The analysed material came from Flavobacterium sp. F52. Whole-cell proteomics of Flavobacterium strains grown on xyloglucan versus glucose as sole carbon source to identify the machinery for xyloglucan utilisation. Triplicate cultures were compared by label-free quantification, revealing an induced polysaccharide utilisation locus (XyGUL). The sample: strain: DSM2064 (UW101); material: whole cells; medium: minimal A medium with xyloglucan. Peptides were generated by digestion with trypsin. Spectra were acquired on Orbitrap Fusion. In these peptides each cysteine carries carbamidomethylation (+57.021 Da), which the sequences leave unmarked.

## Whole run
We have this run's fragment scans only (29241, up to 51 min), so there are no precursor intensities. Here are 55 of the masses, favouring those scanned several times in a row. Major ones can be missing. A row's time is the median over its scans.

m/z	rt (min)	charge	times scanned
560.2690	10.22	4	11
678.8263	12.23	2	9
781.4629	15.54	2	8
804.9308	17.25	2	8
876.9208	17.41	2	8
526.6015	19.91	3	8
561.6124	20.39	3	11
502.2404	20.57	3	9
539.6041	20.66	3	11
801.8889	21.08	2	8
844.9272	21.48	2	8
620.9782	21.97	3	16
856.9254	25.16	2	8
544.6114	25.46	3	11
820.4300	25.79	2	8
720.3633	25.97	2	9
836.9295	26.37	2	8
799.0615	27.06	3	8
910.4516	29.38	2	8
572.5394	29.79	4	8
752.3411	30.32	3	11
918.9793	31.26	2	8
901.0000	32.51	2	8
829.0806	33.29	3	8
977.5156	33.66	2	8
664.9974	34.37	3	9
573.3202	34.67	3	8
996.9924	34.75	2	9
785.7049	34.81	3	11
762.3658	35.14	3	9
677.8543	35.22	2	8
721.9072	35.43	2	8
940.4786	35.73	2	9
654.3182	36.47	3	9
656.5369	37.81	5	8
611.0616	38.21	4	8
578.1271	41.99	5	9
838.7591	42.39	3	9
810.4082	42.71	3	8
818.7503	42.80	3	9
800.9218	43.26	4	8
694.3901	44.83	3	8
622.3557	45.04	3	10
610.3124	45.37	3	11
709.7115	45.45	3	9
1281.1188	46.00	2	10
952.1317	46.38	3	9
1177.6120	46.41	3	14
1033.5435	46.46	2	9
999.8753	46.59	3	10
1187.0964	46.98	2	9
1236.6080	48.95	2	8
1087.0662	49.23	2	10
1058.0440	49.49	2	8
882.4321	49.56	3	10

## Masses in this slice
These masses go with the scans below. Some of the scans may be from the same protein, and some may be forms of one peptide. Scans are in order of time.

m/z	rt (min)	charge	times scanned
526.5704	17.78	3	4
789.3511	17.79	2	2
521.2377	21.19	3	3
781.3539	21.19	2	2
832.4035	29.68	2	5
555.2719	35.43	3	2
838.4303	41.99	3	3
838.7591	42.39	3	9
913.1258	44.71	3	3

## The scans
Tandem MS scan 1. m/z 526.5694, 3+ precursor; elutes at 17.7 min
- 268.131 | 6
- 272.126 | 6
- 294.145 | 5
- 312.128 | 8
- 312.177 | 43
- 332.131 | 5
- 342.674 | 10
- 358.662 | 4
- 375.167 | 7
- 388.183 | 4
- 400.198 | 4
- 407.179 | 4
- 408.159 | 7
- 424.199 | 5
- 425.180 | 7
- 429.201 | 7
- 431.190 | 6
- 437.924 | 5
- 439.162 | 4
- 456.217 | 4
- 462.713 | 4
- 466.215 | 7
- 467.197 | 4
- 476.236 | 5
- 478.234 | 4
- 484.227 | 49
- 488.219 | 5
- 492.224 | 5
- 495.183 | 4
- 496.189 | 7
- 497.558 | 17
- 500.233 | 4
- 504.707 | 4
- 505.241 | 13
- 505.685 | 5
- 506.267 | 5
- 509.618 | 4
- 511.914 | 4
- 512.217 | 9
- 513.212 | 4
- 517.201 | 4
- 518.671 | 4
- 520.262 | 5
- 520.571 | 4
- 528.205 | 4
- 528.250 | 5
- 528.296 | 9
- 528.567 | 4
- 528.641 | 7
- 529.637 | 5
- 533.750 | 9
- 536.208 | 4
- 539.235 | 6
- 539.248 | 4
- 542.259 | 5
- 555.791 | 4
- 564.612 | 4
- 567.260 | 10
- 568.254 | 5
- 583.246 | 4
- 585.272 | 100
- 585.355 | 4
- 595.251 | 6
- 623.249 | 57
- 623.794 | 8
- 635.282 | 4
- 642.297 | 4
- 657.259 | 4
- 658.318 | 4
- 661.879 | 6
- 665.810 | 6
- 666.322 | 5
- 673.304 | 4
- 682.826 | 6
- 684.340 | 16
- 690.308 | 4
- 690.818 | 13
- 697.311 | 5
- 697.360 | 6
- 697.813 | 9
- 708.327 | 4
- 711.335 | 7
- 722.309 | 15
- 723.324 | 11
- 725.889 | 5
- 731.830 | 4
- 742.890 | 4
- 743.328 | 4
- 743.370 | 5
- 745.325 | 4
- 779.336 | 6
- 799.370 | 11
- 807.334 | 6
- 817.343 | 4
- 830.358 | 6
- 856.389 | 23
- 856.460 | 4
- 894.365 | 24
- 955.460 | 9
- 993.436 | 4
Explained peaks:
312.177 y2
484.227 y4
585.272 y5
684.340 y6
342.674 y6++
799.370 y7
856.389 y8
955.460 y9
478.234 y9++
542.259 y10++
623.794 y11++
697.311 y12++
497.558 y13+++
332.131 b3
495.183 b4
623.249 b5
722.309 b6
779.336 b7
894.365 b8
993.436 b9
466.215 y4-H2O
467.197 y4-NH3
567.260 y5-H2O
568.254 y5-NH3
666.322 y6-H2O
533.750 y10-NH3++
431.190 b4-CH4SO
658.318 b6-CH4SO
595.251 a5
505.241 precursor-CH4SO+++
520.571 precursor-H2O+++
272.126 internal-VGD
408.159 internal-PM[Oxidation]Y
439.162 internal-M[Oxidation]YQ
635.282 internal-PM[Oxidation]YQV
Proposed peptide: SPM[Oxidation]YQVGDVTGDHR, 98%

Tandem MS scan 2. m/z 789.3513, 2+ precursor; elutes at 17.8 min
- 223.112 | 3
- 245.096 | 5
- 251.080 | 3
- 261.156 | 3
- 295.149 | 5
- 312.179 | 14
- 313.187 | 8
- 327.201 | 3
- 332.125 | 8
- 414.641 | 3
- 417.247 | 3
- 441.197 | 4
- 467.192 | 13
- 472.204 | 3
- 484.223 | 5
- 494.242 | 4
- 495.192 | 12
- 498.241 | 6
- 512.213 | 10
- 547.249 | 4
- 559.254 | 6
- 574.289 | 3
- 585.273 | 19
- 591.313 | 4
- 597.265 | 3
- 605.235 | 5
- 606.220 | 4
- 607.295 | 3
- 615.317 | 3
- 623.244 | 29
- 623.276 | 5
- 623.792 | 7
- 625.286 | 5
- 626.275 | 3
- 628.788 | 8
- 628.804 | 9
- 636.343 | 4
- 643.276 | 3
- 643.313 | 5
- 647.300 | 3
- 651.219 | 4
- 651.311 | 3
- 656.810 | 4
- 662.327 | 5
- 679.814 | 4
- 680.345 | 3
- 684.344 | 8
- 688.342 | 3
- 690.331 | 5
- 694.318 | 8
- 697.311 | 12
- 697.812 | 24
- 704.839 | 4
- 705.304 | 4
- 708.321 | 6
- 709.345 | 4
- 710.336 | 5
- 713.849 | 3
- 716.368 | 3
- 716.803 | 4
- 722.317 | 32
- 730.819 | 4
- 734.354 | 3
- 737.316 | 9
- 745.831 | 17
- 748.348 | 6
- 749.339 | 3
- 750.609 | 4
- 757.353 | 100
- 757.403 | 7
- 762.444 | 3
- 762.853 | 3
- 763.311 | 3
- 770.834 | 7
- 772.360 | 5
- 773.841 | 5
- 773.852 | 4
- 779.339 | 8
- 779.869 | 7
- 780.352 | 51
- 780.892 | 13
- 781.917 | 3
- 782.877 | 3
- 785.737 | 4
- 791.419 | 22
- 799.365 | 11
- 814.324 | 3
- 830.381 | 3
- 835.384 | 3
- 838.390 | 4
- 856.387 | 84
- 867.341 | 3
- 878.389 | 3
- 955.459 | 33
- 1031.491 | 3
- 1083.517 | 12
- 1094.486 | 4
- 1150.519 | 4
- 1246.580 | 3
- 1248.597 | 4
The same neutral mass as scan 1, in a different charge state and at about the same time. Shared peaks include that scan's y4, y5, y6, y7, y8, y9, y11++ and y12++.
Explained peaks:
312.179 y2
484.223 y4
585.273 y5
684.344 y6
799.365 y7
856.387 y8
955.459 y9
1083.517 y10
1246.580 y11
623.792 y11++
697.311 y12++
745.831 y13++
332.125 b3
495.192 b4
623.244 b5
722.317 b6
779.339 b7
1094.486 b10
295.149 y2-NH3
467.192 y4-NH3
838.390 y8-H2O
737.316 y13-NH3++
559.254 b5-CH4SO
605.235 b5-H2O
606.220 b5-NH3
705.304 b6-NH3
694.318 a6
757.353 precursor-CH4SO++
780.352 precursor-H2O++
245.096 internal-PM[Oxidation]
Proposed peptide: SPM[Oxidation]YQVGDVTGDHR, 99%

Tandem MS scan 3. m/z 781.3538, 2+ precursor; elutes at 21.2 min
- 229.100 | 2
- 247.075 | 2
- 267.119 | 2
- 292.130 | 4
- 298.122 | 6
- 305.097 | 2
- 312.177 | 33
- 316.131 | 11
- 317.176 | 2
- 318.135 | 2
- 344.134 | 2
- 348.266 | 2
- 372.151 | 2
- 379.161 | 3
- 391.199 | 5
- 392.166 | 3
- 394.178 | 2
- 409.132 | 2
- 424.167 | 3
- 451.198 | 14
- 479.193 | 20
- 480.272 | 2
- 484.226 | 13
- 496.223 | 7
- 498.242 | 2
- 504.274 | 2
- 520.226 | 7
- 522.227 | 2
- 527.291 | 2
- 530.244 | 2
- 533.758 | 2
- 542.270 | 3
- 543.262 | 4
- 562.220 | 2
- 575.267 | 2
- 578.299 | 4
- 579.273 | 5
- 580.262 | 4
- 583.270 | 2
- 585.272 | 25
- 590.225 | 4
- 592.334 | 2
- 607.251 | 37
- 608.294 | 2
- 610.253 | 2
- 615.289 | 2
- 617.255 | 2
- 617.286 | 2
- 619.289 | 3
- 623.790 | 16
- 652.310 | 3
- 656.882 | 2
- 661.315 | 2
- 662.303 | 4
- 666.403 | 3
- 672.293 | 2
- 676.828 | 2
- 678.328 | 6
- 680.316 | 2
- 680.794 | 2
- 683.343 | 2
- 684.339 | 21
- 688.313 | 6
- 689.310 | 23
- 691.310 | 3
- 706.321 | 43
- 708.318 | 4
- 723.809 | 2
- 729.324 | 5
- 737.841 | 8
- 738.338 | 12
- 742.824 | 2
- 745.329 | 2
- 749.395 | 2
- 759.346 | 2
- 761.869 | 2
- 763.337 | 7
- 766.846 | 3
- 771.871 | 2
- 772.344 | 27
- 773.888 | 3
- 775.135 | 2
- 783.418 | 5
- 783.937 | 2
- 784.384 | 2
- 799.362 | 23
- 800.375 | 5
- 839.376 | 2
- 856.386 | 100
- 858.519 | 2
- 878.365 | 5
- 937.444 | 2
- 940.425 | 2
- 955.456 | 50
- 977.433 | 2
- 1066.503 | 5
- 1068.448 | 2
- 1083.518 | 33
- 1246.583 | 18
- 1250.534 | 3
Against scan 1, this peptide measures about 15.99 Da lighter. Recurring here: that scan's y2, y4, y5, y6, y7, y8, y9 and y11++. Moved by the same mass: scan 1's b3 to 316.131, b4 to 479.193, b5 to 607.251, b6 to 706.321, b7 to 763.337.
Explained peaks:
312.177 y2
484.226 y4
585.272 y5
684.339 y6
799.362 y7
856.386 y8
955.456 y9
1083.518 y10
1246.583 y11
623.790 y11++
689.310 y12++
737.841 y13++
316.131 b3
479.193 b4
607.251 b5
706.321 b6
763.337 b7
878.365 b8
977.433 b9
1250.534 b12
937.444 y9-H2O
680.794 y12-NH3++
729.324 y13-NH3++
298.122 b3-H2O
590.225 b5-NH3
688.313 b6-H2O
745.329 b7-H2O
451.198 a4
678.328 a6
772.344 precursor-H2O++
229.100 internal-PM
292.130 internal-YQ
619.289 internal-PMYQV
738.338 y13++ isotope
Proposed peptide: SPMYQVGDVTGDHR, 99%

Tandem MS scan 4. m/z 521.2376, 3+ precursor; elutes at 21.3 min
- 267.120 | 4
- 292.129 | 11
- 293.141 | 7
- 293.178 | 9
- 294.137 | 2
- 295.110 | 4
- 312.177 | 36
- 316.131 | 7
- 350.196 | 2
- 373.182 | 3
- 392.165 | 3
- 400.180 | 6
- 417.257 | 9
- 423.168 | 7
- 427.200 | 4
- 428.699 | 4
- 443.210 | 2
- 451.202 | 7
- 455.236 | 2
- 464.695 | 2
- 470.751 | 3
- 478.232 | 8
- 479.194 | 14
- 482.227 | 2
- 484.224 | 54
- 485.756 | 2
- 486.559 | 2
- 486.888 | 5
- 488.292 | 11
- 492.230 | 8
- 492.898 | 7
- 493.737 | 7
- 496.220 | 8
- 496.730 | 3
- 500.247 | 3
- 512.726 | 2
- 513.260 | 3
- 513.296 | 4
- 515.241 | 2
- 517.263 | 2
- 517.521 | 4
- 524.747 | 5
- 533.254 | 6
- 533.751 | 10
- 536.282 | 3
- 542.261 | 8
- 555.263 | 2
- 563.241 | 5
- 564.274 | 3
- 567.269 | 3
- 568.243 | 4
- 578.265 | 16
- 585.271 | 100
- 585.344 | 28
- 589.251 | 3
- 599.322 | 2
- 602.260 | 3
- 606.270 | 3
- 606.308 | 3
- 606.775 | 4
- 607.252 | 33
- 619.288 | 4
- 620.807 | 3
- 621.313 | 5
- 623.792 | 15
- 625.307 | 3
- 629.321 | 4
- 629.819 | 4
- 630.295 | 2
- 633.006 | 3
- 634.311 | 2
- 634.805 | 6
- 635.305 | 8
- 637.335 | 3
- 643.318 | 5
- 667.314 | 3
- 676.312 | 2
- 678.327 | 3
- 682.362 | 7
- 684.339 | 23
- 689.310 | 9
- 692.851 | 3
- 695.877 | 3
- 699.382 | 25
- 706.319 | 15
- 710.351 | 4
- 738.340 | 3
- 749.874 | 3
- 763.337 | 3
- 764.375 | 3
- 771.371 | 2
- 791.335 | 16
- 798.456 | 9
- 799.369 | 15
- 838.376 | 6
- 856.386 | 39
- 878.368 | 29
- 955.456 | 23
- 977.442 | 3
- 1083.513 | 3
Same neutral mass as scan 3, in a different charge state and at about the same time. Recurring here: scan 3's y5, y6, y7, y8, y9, y10, y11++ and y12++.
Explained peaks:
312.177 y2
427.200 y3
484.224 y4
585.271 y5
293.141 y5++
684.339 y6
799.369 y7
856.386 y8
428.699 y8++
955.456 y9
478.232 y9++
1083.513 y10
542.261 y10++
623.792 y11++
689.310 y12++
492.230 y13+++
316.131 b3
479.194 b4
607.252 b5
706.319 b6
763.337 b7
878.368 b8
977.442 b9
568.243 y5-NH3
667.314 y6-NH3
838.376 y8-H2O
533.254 y10-H2O++
533.751 y10-NH3++
451.202 a4
678.327 a6
292.129 internal-YQ
295.110 internal-MY
392.165 internal-PMY
400.180 internal-QVGD
423.168 internal-MYQ
619.288 internal-PMYQV
676.312 internal-PMYQVG
Proposed peptide: SPMYQVGDVTGDHR, 99%
Probably mixed in: WTNYKDHINLVNPANKR, 4+, precursor 521.52. Ions: y3 417.257, y4 488.292, y5 585.344, y6 699.382, y7 798.456

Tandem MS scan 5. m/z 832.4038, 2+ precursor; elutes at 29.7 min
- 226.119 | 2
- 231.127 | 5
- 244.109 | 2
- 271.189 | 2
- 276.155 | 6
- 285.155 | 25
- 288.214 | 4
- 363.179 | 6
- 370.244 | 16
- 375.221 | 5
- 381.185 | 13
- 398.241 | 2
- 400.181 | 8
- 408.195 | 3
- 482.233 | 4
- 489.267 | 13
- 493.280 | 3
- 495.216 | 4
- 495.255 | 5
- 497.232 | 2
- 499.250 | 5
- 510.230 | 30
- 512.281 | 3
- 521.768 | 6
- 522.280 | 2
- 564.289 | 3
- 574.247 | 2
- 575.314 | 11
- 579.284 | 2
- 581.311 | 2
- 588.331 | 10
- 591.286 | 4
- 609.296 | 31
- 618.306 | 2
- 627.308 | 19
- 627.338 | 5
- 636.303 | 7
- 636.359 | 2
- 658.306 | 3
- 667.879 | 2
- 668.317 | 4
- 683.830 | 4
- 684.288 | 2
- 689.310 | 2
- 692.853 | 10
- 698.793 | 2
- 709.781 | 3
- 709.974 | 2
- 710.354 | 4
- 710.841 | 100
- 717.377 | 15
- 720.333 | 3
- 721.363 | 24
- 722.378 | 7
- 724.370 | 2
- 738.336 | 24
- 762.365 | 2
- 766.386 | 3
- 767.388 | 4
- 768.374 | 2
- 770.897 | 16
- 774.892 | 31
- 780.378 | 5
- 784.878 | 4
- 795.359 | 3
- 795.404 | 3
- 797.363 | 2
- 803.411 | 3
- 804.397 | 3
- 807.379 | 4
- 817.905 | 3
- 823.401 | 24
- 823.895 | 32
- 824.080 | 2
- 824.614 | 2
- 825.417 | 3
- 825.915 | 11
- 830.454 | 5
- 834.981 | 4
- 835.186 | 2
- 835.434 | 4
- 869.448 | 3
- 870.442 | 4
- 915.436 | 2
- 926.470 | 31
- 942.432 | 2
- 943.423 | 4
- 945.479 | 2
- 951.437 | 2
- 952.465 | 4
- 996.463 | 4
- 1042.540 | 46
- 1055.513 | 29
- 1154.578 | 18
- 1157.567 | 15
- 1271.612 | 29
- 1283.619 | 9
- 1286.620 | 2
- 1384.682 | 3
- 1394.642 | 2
Explained peaks:
575.314 y5
722.378 y6
869.448 y7
926.470 y8
1055.513 y9
1154.578 y10
1283.619 y11
710.841 y12++
774.892 y13++
381.185 b3
510.230 b4
609.296 b5
738.336 b6
795.359 b7
942.432 b8
766.386 y13-NH3++
226.119 b2-H2O
363.179 b3-H2O
591.286 b5-H2O
720.333 b6-H2O
482.233 a4
823.401 precursor-H2O++
823.895 precursor-NH3++
495.216 internal-HEVE
Proposed peptide: DKHEVEGFFGTELR, 99%

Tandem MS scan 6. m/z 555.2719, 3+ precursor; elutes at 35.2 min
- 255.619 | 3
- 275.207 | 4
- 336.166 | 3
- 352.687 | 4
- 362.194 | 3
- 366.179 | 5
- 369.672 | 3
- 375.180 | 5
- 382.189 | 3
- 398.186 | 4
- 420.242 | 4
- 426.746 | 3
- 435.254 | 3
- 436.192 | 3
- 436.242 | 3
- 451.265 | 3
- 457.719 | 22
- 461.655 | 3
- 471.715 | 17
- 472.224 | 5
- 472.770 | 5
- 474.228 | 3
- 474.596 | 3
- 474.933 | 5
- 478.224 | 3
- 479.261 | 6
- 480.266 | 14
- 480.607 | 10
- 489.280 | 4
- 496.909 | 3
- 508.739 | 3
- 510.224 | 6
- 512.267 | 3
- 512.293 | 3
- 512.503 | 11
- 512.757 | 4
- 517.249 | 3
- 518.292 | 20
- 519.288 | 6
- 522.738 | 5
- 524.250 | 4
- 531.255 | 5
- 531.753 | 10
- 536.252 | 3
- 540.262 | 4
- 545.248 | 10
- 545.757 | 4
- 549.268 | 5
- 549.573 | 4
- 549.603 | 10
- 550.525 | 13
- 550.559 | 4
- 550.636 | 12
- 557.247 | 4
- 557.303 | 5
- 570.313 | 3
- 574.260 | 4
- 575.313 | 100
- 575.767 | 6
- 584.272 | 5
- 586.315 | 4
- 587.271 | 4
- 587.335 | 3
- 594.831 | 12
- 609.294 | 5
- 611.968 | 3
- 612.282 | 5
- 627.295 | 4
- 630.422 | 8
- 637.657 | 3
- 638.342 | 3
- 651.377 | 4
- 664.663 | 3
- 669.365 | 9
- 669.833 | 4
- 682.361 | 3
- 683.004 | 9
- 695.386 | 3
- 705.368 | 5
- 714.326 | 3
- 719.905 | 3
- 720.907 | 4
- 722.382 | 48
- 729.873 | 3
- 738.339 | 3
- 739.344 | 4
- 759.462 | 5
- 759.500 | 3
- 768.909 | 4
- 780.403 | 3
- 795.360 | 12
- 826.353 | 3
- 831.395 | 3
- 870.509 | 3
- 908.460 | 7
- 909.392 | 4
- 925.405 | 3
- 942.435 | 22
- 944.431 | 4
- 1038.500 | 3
Same neutral mass as scan 5, at another charge, but 6 min later. Recurring here: that scan's b4, b5, b6, b7, b8, y5 and y6.
Explained peaks:
518.292 y4
575.313 y5
722.382 y6
474.228 y12+++
510.224 b4
255.619 b4++
609.294 b5
738.339 b6
369.672 b6++
795.360 b7
398.186 b7++
942.435 b8
471.715 b8++
545.248 b9++
557.303 y5-H2O
705.368 y6-NH3
352.687 y6-H2O++
908.460 y8-H2O
1038.500 y9-NH3
925.405 b8-NH3
536.252 b9-H2O++
549.268 precursor-H2O+++
549.603 precursor-NH3+++
Proposed peptide: DKHEVEGFFGTELR, 99%

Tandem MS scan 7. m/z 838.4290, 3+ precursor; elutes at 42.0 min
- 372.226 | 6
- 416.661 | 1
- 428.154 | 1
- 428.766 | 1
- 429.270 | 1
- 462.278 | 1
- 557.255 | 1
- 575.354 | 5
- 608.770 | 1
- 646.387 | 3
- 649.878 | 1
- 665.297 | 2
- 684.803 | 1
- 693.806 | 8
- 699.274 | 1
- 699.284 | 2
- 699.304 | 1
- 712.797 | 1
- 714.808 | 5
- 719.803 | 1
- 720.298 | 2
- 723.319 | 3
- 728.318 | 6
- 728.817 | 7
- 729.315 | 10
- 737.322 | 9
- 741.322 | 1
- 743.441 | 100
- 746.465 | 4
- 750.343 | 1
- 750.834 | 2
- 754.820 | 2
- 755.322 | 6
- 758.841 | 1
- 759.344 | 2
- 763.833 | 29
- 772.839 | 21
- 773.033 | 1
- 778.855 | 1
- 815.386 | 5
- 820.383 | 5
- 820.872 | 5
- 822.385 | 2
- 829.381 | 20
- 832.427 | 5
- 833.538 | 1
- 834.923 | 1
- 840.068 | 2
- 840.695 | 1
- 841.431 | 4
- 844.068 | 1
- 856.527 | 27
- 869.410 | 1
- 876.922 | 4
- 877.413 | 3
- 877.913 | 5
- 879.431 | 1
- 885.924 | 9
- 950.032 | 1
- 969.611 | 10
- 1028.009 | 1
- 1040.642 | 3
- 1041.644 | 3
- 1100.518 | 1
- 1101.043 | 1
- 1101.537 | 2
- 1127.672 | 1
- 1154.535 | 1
Explained peaks:
575.354 y5
646.387 y6
743.441 y7
372.226 y7++
856.527 y8
428.766 y8++
969.611 y9
1040.642 y10
1127.672 y11
649.878 y13++
1100.518 b9
665.297 b11++
693.806 b12++
737.322 b13++
772.839 b14++
829.381 b15++
885.924 b16++
684.803 b12-H2O++
728.318 b13-H2O++
728.817 b13-NH3++
763.833 b14-H2O++
820.383 b15-H2O++
820.872 b15-NH3++
876.922 b16-H2O++
877.413 b16-NH3++
832.427 precursor-H2O+++
429.270 y8++ isotope
729.315 b13-NH3++ isotope
877.913 b16-NH3++ isotope
1041.644 y10 isotope
Proposed peptide: TLVFNHDSWDNGSAIIPAPAFLK, 90%

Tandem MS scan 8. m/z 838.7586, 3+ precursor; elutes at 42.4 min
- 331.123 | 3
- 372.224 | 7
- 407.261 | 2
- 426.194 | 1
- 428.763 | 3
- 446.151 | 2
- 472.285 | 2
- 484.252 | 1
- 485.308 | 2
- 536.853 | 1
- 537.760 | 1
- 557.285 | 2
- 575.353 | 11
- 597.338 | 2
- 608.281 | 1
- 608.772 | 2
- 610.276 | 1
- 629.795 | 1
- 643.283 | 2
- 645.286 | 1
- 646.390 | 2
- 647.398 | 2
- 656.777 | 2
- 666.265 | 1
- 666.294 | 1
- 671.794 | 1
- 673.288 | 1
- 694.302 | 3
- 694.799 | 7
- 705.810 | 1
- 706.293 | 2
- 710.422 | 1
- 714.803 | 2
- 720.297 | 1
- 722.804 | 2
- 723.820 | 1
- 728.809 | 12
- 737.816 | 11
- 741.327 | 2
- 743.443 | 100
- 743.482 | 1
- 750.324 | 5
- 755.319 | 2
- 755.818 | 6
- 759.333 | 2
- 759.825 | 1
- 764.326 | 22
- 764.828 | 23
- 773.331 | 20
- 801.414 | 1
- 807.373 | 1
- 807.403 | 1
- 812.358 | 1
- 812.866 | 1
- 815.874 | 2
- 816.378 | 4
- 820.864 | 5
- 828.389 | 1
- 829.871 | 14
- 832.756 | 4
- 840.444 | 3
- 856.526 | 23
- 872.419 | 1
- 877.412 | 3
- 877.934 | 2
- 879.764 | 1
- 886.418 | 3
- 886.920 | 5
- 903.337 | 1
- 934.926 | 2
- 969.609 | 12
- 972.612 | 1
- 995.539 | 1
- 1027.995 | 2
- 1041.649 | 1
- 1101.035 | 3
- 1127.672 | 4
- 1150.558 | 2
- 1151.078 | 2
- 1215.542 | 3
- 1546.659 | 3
Relative to scan 7, this peptide measures about 0.99 Da heavier. Shared peaks include scan 7's y5, y6, y7, y7++, y8, y8++, y9 and y11. Moved by the same mass, divided by the ion's charge: that scan's b12++ to 694.302, b13++ to 737.816, b14++ to 773.331, b15++ to 829.871, b16++ to 886.418.
Explained peaks:
407.261 y3
575.353 y5
646.390 y6
743.443 y7
372.224 y7++
856.526 y8
428.763 y8++
969.609 y9
485.308 y9++
1127.672 y11
1101.035 y20++
1150.558 y21++
1215.542 b10
608.281 b10++
694.302 b12++
737.816 b13++
773.331 b14++
829.871 b15++
886.418 b16++
934.926 b17++
656.777 b11-H2O++
728.809 b13-H2O++
764.326 b14-H2O++
764.828 b14-NH3++
820.864 b15-H2O++
877.412 b16-H2O++
832.756 precursor-H2O+++
331.123 internal-N[Deamidated]GSA
484.252 internal-PAPAF
597.338 internal-PAPAFL
886.920 b16++ isotope
Proposed peptide: TLVFNHDSWDN[Deamidated]GSAIIPAPAFLK, 70%; alternatively TLVFN[Deamidated]HDSWDNGSAIIPAPAFLK, 20%
The site of the modification is ambiguous.

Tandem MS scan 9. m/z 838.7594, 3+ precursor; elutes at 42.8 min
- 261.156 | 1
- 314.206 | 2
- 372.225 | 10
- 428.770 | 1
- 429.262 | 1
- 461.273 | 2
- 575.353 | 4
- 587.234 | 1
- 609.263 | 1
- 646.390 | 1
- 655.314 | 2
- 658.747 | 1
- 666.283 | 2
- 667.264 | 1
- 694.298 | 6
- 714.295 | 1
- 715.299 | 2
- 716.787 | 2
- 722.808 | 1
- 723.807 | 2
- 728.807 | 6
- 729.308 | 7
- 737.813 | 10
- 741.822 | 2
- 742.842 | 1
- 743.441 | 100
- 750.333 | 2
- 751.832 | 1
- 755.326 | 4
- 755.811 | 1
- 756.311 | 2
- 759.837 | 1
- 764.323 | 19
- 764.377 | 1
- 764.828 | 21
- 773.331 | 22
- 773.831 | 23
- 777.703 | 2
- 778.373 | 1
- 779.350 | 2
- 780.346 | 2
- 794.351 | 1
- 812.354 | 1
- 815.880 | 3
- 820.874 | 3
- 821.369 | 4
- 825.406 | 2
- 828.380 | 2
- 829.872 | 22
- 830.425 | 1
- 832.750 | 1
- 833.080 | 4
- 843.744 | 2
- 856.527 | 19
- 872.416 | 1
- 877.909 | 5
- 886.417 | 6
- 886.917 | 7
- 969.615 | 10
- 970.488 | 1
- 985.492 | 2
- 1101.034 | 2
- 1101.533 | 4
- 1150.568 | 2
Compared with scan 7, the neutral mass is about 0.99 Da heavier. Recurring here: that scan's y5, y6, y7, y7++, y8, y8++ and y9. Shifted by that mass, divided by the ion's charge: scan 7's b12++ to 694.298, b13++ to 737.813, b14++ to 773.331, b15++ to 829.872, b16++ to 886.417.
Explained peaks:
575.353 y5
646.390 y6
743.441 y7
372.225 y7++
856.527 y8
428.770 y8++
969.615 y9
970.488 y18++
1101.034 y20++
1150.568 y21++
314.206 b3
461.273 b4
694.298 b12++
737.813 b13++
773.331 b14++
829.872 b15++
886.417 b16++
728.807 b13-H2O++
729.308 b13-NH3++
764.323 b14-H2O++
820.874 b15-H2O++
821.369 b15-NH3++
877.909 b16-NH3++
832.750 precursor-H2O+++
833.080 precursor-NH3+++
764.828 b14-H2O++ isotope
773.831 b14++ isotope
886.917 b16++ isotope
1101.533 y20++ isotope
Proposed peptide: TLVFNHDSWDN[Deamidated]GSAIIPAPAFLK, 60%; alternatively TLVFN[Deamidated]HDSWDNGSAIIPAPAFLK, 30%
The site of the modification is ambiguous.

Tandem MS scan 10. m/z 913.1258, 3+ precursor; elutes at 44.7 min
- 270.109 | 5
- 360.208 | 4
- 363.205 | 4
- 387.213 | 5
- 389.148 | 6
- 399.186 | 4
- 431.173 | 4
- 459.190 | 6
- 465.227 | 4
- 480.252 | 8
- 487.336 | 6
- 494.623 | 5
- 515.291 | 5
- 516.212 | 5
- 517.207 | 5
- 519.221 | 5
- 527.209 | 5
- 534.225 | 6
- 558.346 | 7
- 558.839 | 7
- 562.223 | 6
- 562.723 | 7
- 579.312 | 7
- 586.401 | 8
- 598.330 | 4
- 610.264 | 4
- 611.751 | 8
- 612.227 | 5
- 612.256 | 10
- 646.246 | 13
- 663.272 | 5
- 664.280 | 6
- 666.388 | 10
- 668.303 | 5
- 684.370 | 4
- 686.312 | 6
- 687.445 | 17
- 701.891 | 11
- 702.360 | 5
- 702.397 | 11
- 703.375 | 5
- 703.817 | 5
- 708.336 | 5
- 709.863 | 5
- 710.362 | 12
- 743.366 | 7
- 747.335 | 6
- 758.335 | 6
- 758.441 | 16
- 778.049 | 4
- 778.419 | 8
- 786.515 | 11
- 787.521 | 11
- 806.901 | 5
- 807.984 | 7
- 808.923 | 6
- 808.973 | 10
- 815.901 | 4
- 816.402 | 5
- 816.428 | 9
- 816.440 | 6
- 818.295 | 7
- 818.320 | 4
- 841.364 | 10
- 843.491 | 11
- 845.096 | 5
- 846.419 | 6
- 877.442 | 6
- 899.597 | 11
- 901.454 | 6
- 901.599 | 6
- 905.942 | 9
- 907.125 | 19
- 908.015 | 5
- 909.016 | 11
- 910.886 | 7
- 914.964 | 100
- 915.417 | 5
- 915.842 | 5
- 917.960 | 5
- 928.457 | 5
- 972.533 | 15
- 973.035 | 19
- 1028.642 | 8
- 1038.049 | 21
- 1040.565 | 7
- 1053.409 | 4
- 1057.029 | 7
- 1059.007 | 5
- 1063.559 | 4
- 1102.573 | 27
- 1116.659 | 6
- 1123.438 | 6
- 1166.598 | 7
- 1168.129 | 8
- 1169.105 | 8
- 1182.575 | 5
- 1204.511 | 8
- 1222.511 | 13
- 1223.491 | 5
Explained peaks:
487.336 y4
586.401 y5
687.445 y6
786.515 y7
899.597 y8
1028.642 y9
558.346 y10++
666.388 y12++
701.891 y13++
758.441 y14++
807.984 y15++
843.491 y16++
908.015 y17++
972.533 y18++
1038.049 y19++
1102.573 y20++
1166.598 y21++
845.096 y23+++
534.225 b5
663.272 b6
1123.438 b10
1222.511 b11
389.148 b4-NH3
516.212 b5-H2O
517.207 b5-NH3
646.246 b6-NH3
1204.511 b11-H2O
907.125 precursor-H2O+++
702.397 y13++ isotope
787.521 y7 isotope
973.035 y18++ isotope
Proposed peptide: FGSNQEMEEAVLASESELVTVALKR, 99%

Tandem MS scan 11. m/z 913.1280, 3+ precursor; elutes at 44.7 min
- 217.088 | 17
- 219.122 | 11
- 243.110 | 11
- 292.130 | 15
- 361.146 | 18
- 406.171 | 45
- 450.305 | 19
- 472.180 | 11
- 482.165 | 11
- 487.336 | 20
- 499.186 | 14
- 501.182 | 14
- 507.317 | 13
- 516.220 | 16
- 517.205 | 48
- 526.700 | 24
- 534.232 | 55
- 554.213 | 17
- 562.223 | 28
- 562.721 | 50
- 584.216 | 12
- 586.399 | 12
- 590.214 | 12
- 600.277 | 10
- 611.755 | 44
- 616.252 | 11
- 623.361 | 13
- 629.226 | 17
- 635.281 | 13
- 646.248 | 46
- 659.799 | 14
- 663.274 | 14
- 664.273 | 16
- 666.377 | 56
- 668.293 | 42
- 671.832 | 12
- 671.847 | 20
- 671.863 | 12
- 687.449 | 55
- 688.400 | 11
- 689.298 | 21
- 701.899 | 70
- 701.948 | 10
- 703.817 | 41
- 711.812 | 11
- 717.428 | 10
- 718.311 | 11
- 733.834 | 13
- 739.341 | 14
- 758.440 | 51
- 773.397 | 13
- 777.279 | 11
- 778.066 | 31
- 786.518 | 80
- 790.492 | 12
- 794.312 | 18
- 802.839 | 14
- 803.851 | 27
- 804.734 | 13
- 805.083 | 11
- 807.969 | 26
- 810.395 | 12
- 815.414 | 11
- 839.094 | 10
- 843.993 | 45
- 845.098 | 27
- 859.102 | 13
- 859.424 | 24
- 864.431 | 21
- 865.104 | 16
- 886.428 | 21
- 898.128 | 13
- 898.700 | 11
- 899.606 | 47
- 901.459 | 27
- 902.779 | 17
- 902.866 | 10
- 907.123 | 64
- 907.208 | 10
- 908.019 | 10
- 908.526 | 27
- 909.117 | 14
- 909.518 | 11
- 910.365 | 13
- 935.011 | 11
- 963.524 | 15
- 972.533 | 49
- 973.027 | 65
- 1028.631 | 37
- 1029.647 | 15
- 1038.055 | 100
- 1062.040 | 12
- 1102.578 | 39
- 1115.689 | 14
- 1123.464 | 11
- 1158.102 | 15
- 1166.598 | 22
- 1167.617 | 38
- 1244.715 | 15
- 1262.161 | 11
Same precursor as scan 10 and at about the same time. Shared peaks include scan 10's y14++, y15++, y17++, y18++, y19++, y20++, y21++ and y23+++.
Explained peaks:
487.336 y4
586.399 y5
687.449 y6
786.518 y7
899.606 y8
450.305 y8++
1028.631 y9
1115.689 y10
1244.715 y11
666.377 y12++
701.899 y13++
758.440 y14++
807.969 y15++
908.019 y17++
972.533 y18++
1038.055 y19++
1102.578 y20++
1166.598 y21++
845.098 y23+++
292.130 b3
406.171 b4
534.232 b5
663.274 b6
794.312 b7
963.524 y18-H2O++
1158.102 y21-NH3++
516.220 b5-H2O
517.205 b5-NH3
646.248 b6-NH3
777.279 b7-NH3
635.281 a6
907.123 precursor-H2O+++
243.110 internal-NQ
973.027 y18++ isotope
Proposed peptide: FGSNQEMEEAVLASESELVTVALKR, 98%

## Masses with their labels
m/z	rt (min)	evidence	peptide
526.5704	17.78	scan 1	SPM[Oxidation]YQVGDVTGDHR
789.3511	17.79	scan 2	SPM[Oxidation]YQVGDVTGDHR
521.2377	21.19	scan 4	SPMYQVGDVTGDHR
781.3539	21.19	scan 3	SPMYQVGDVTGDHR
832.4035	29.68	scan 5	DKHEVEGFFGTELR
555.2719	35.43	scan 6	DKHEVEGFFGTELR
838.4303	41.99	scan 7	TLVFNHDSWDNGSAIIPAPAFLK
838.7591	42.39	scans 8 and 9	TLVFNHDSWDN[Deamidated]GSAIIPAPAFLK (site uncertain)
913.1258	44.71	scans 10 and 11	FGSNQEMEEAVLASESELVTVALKR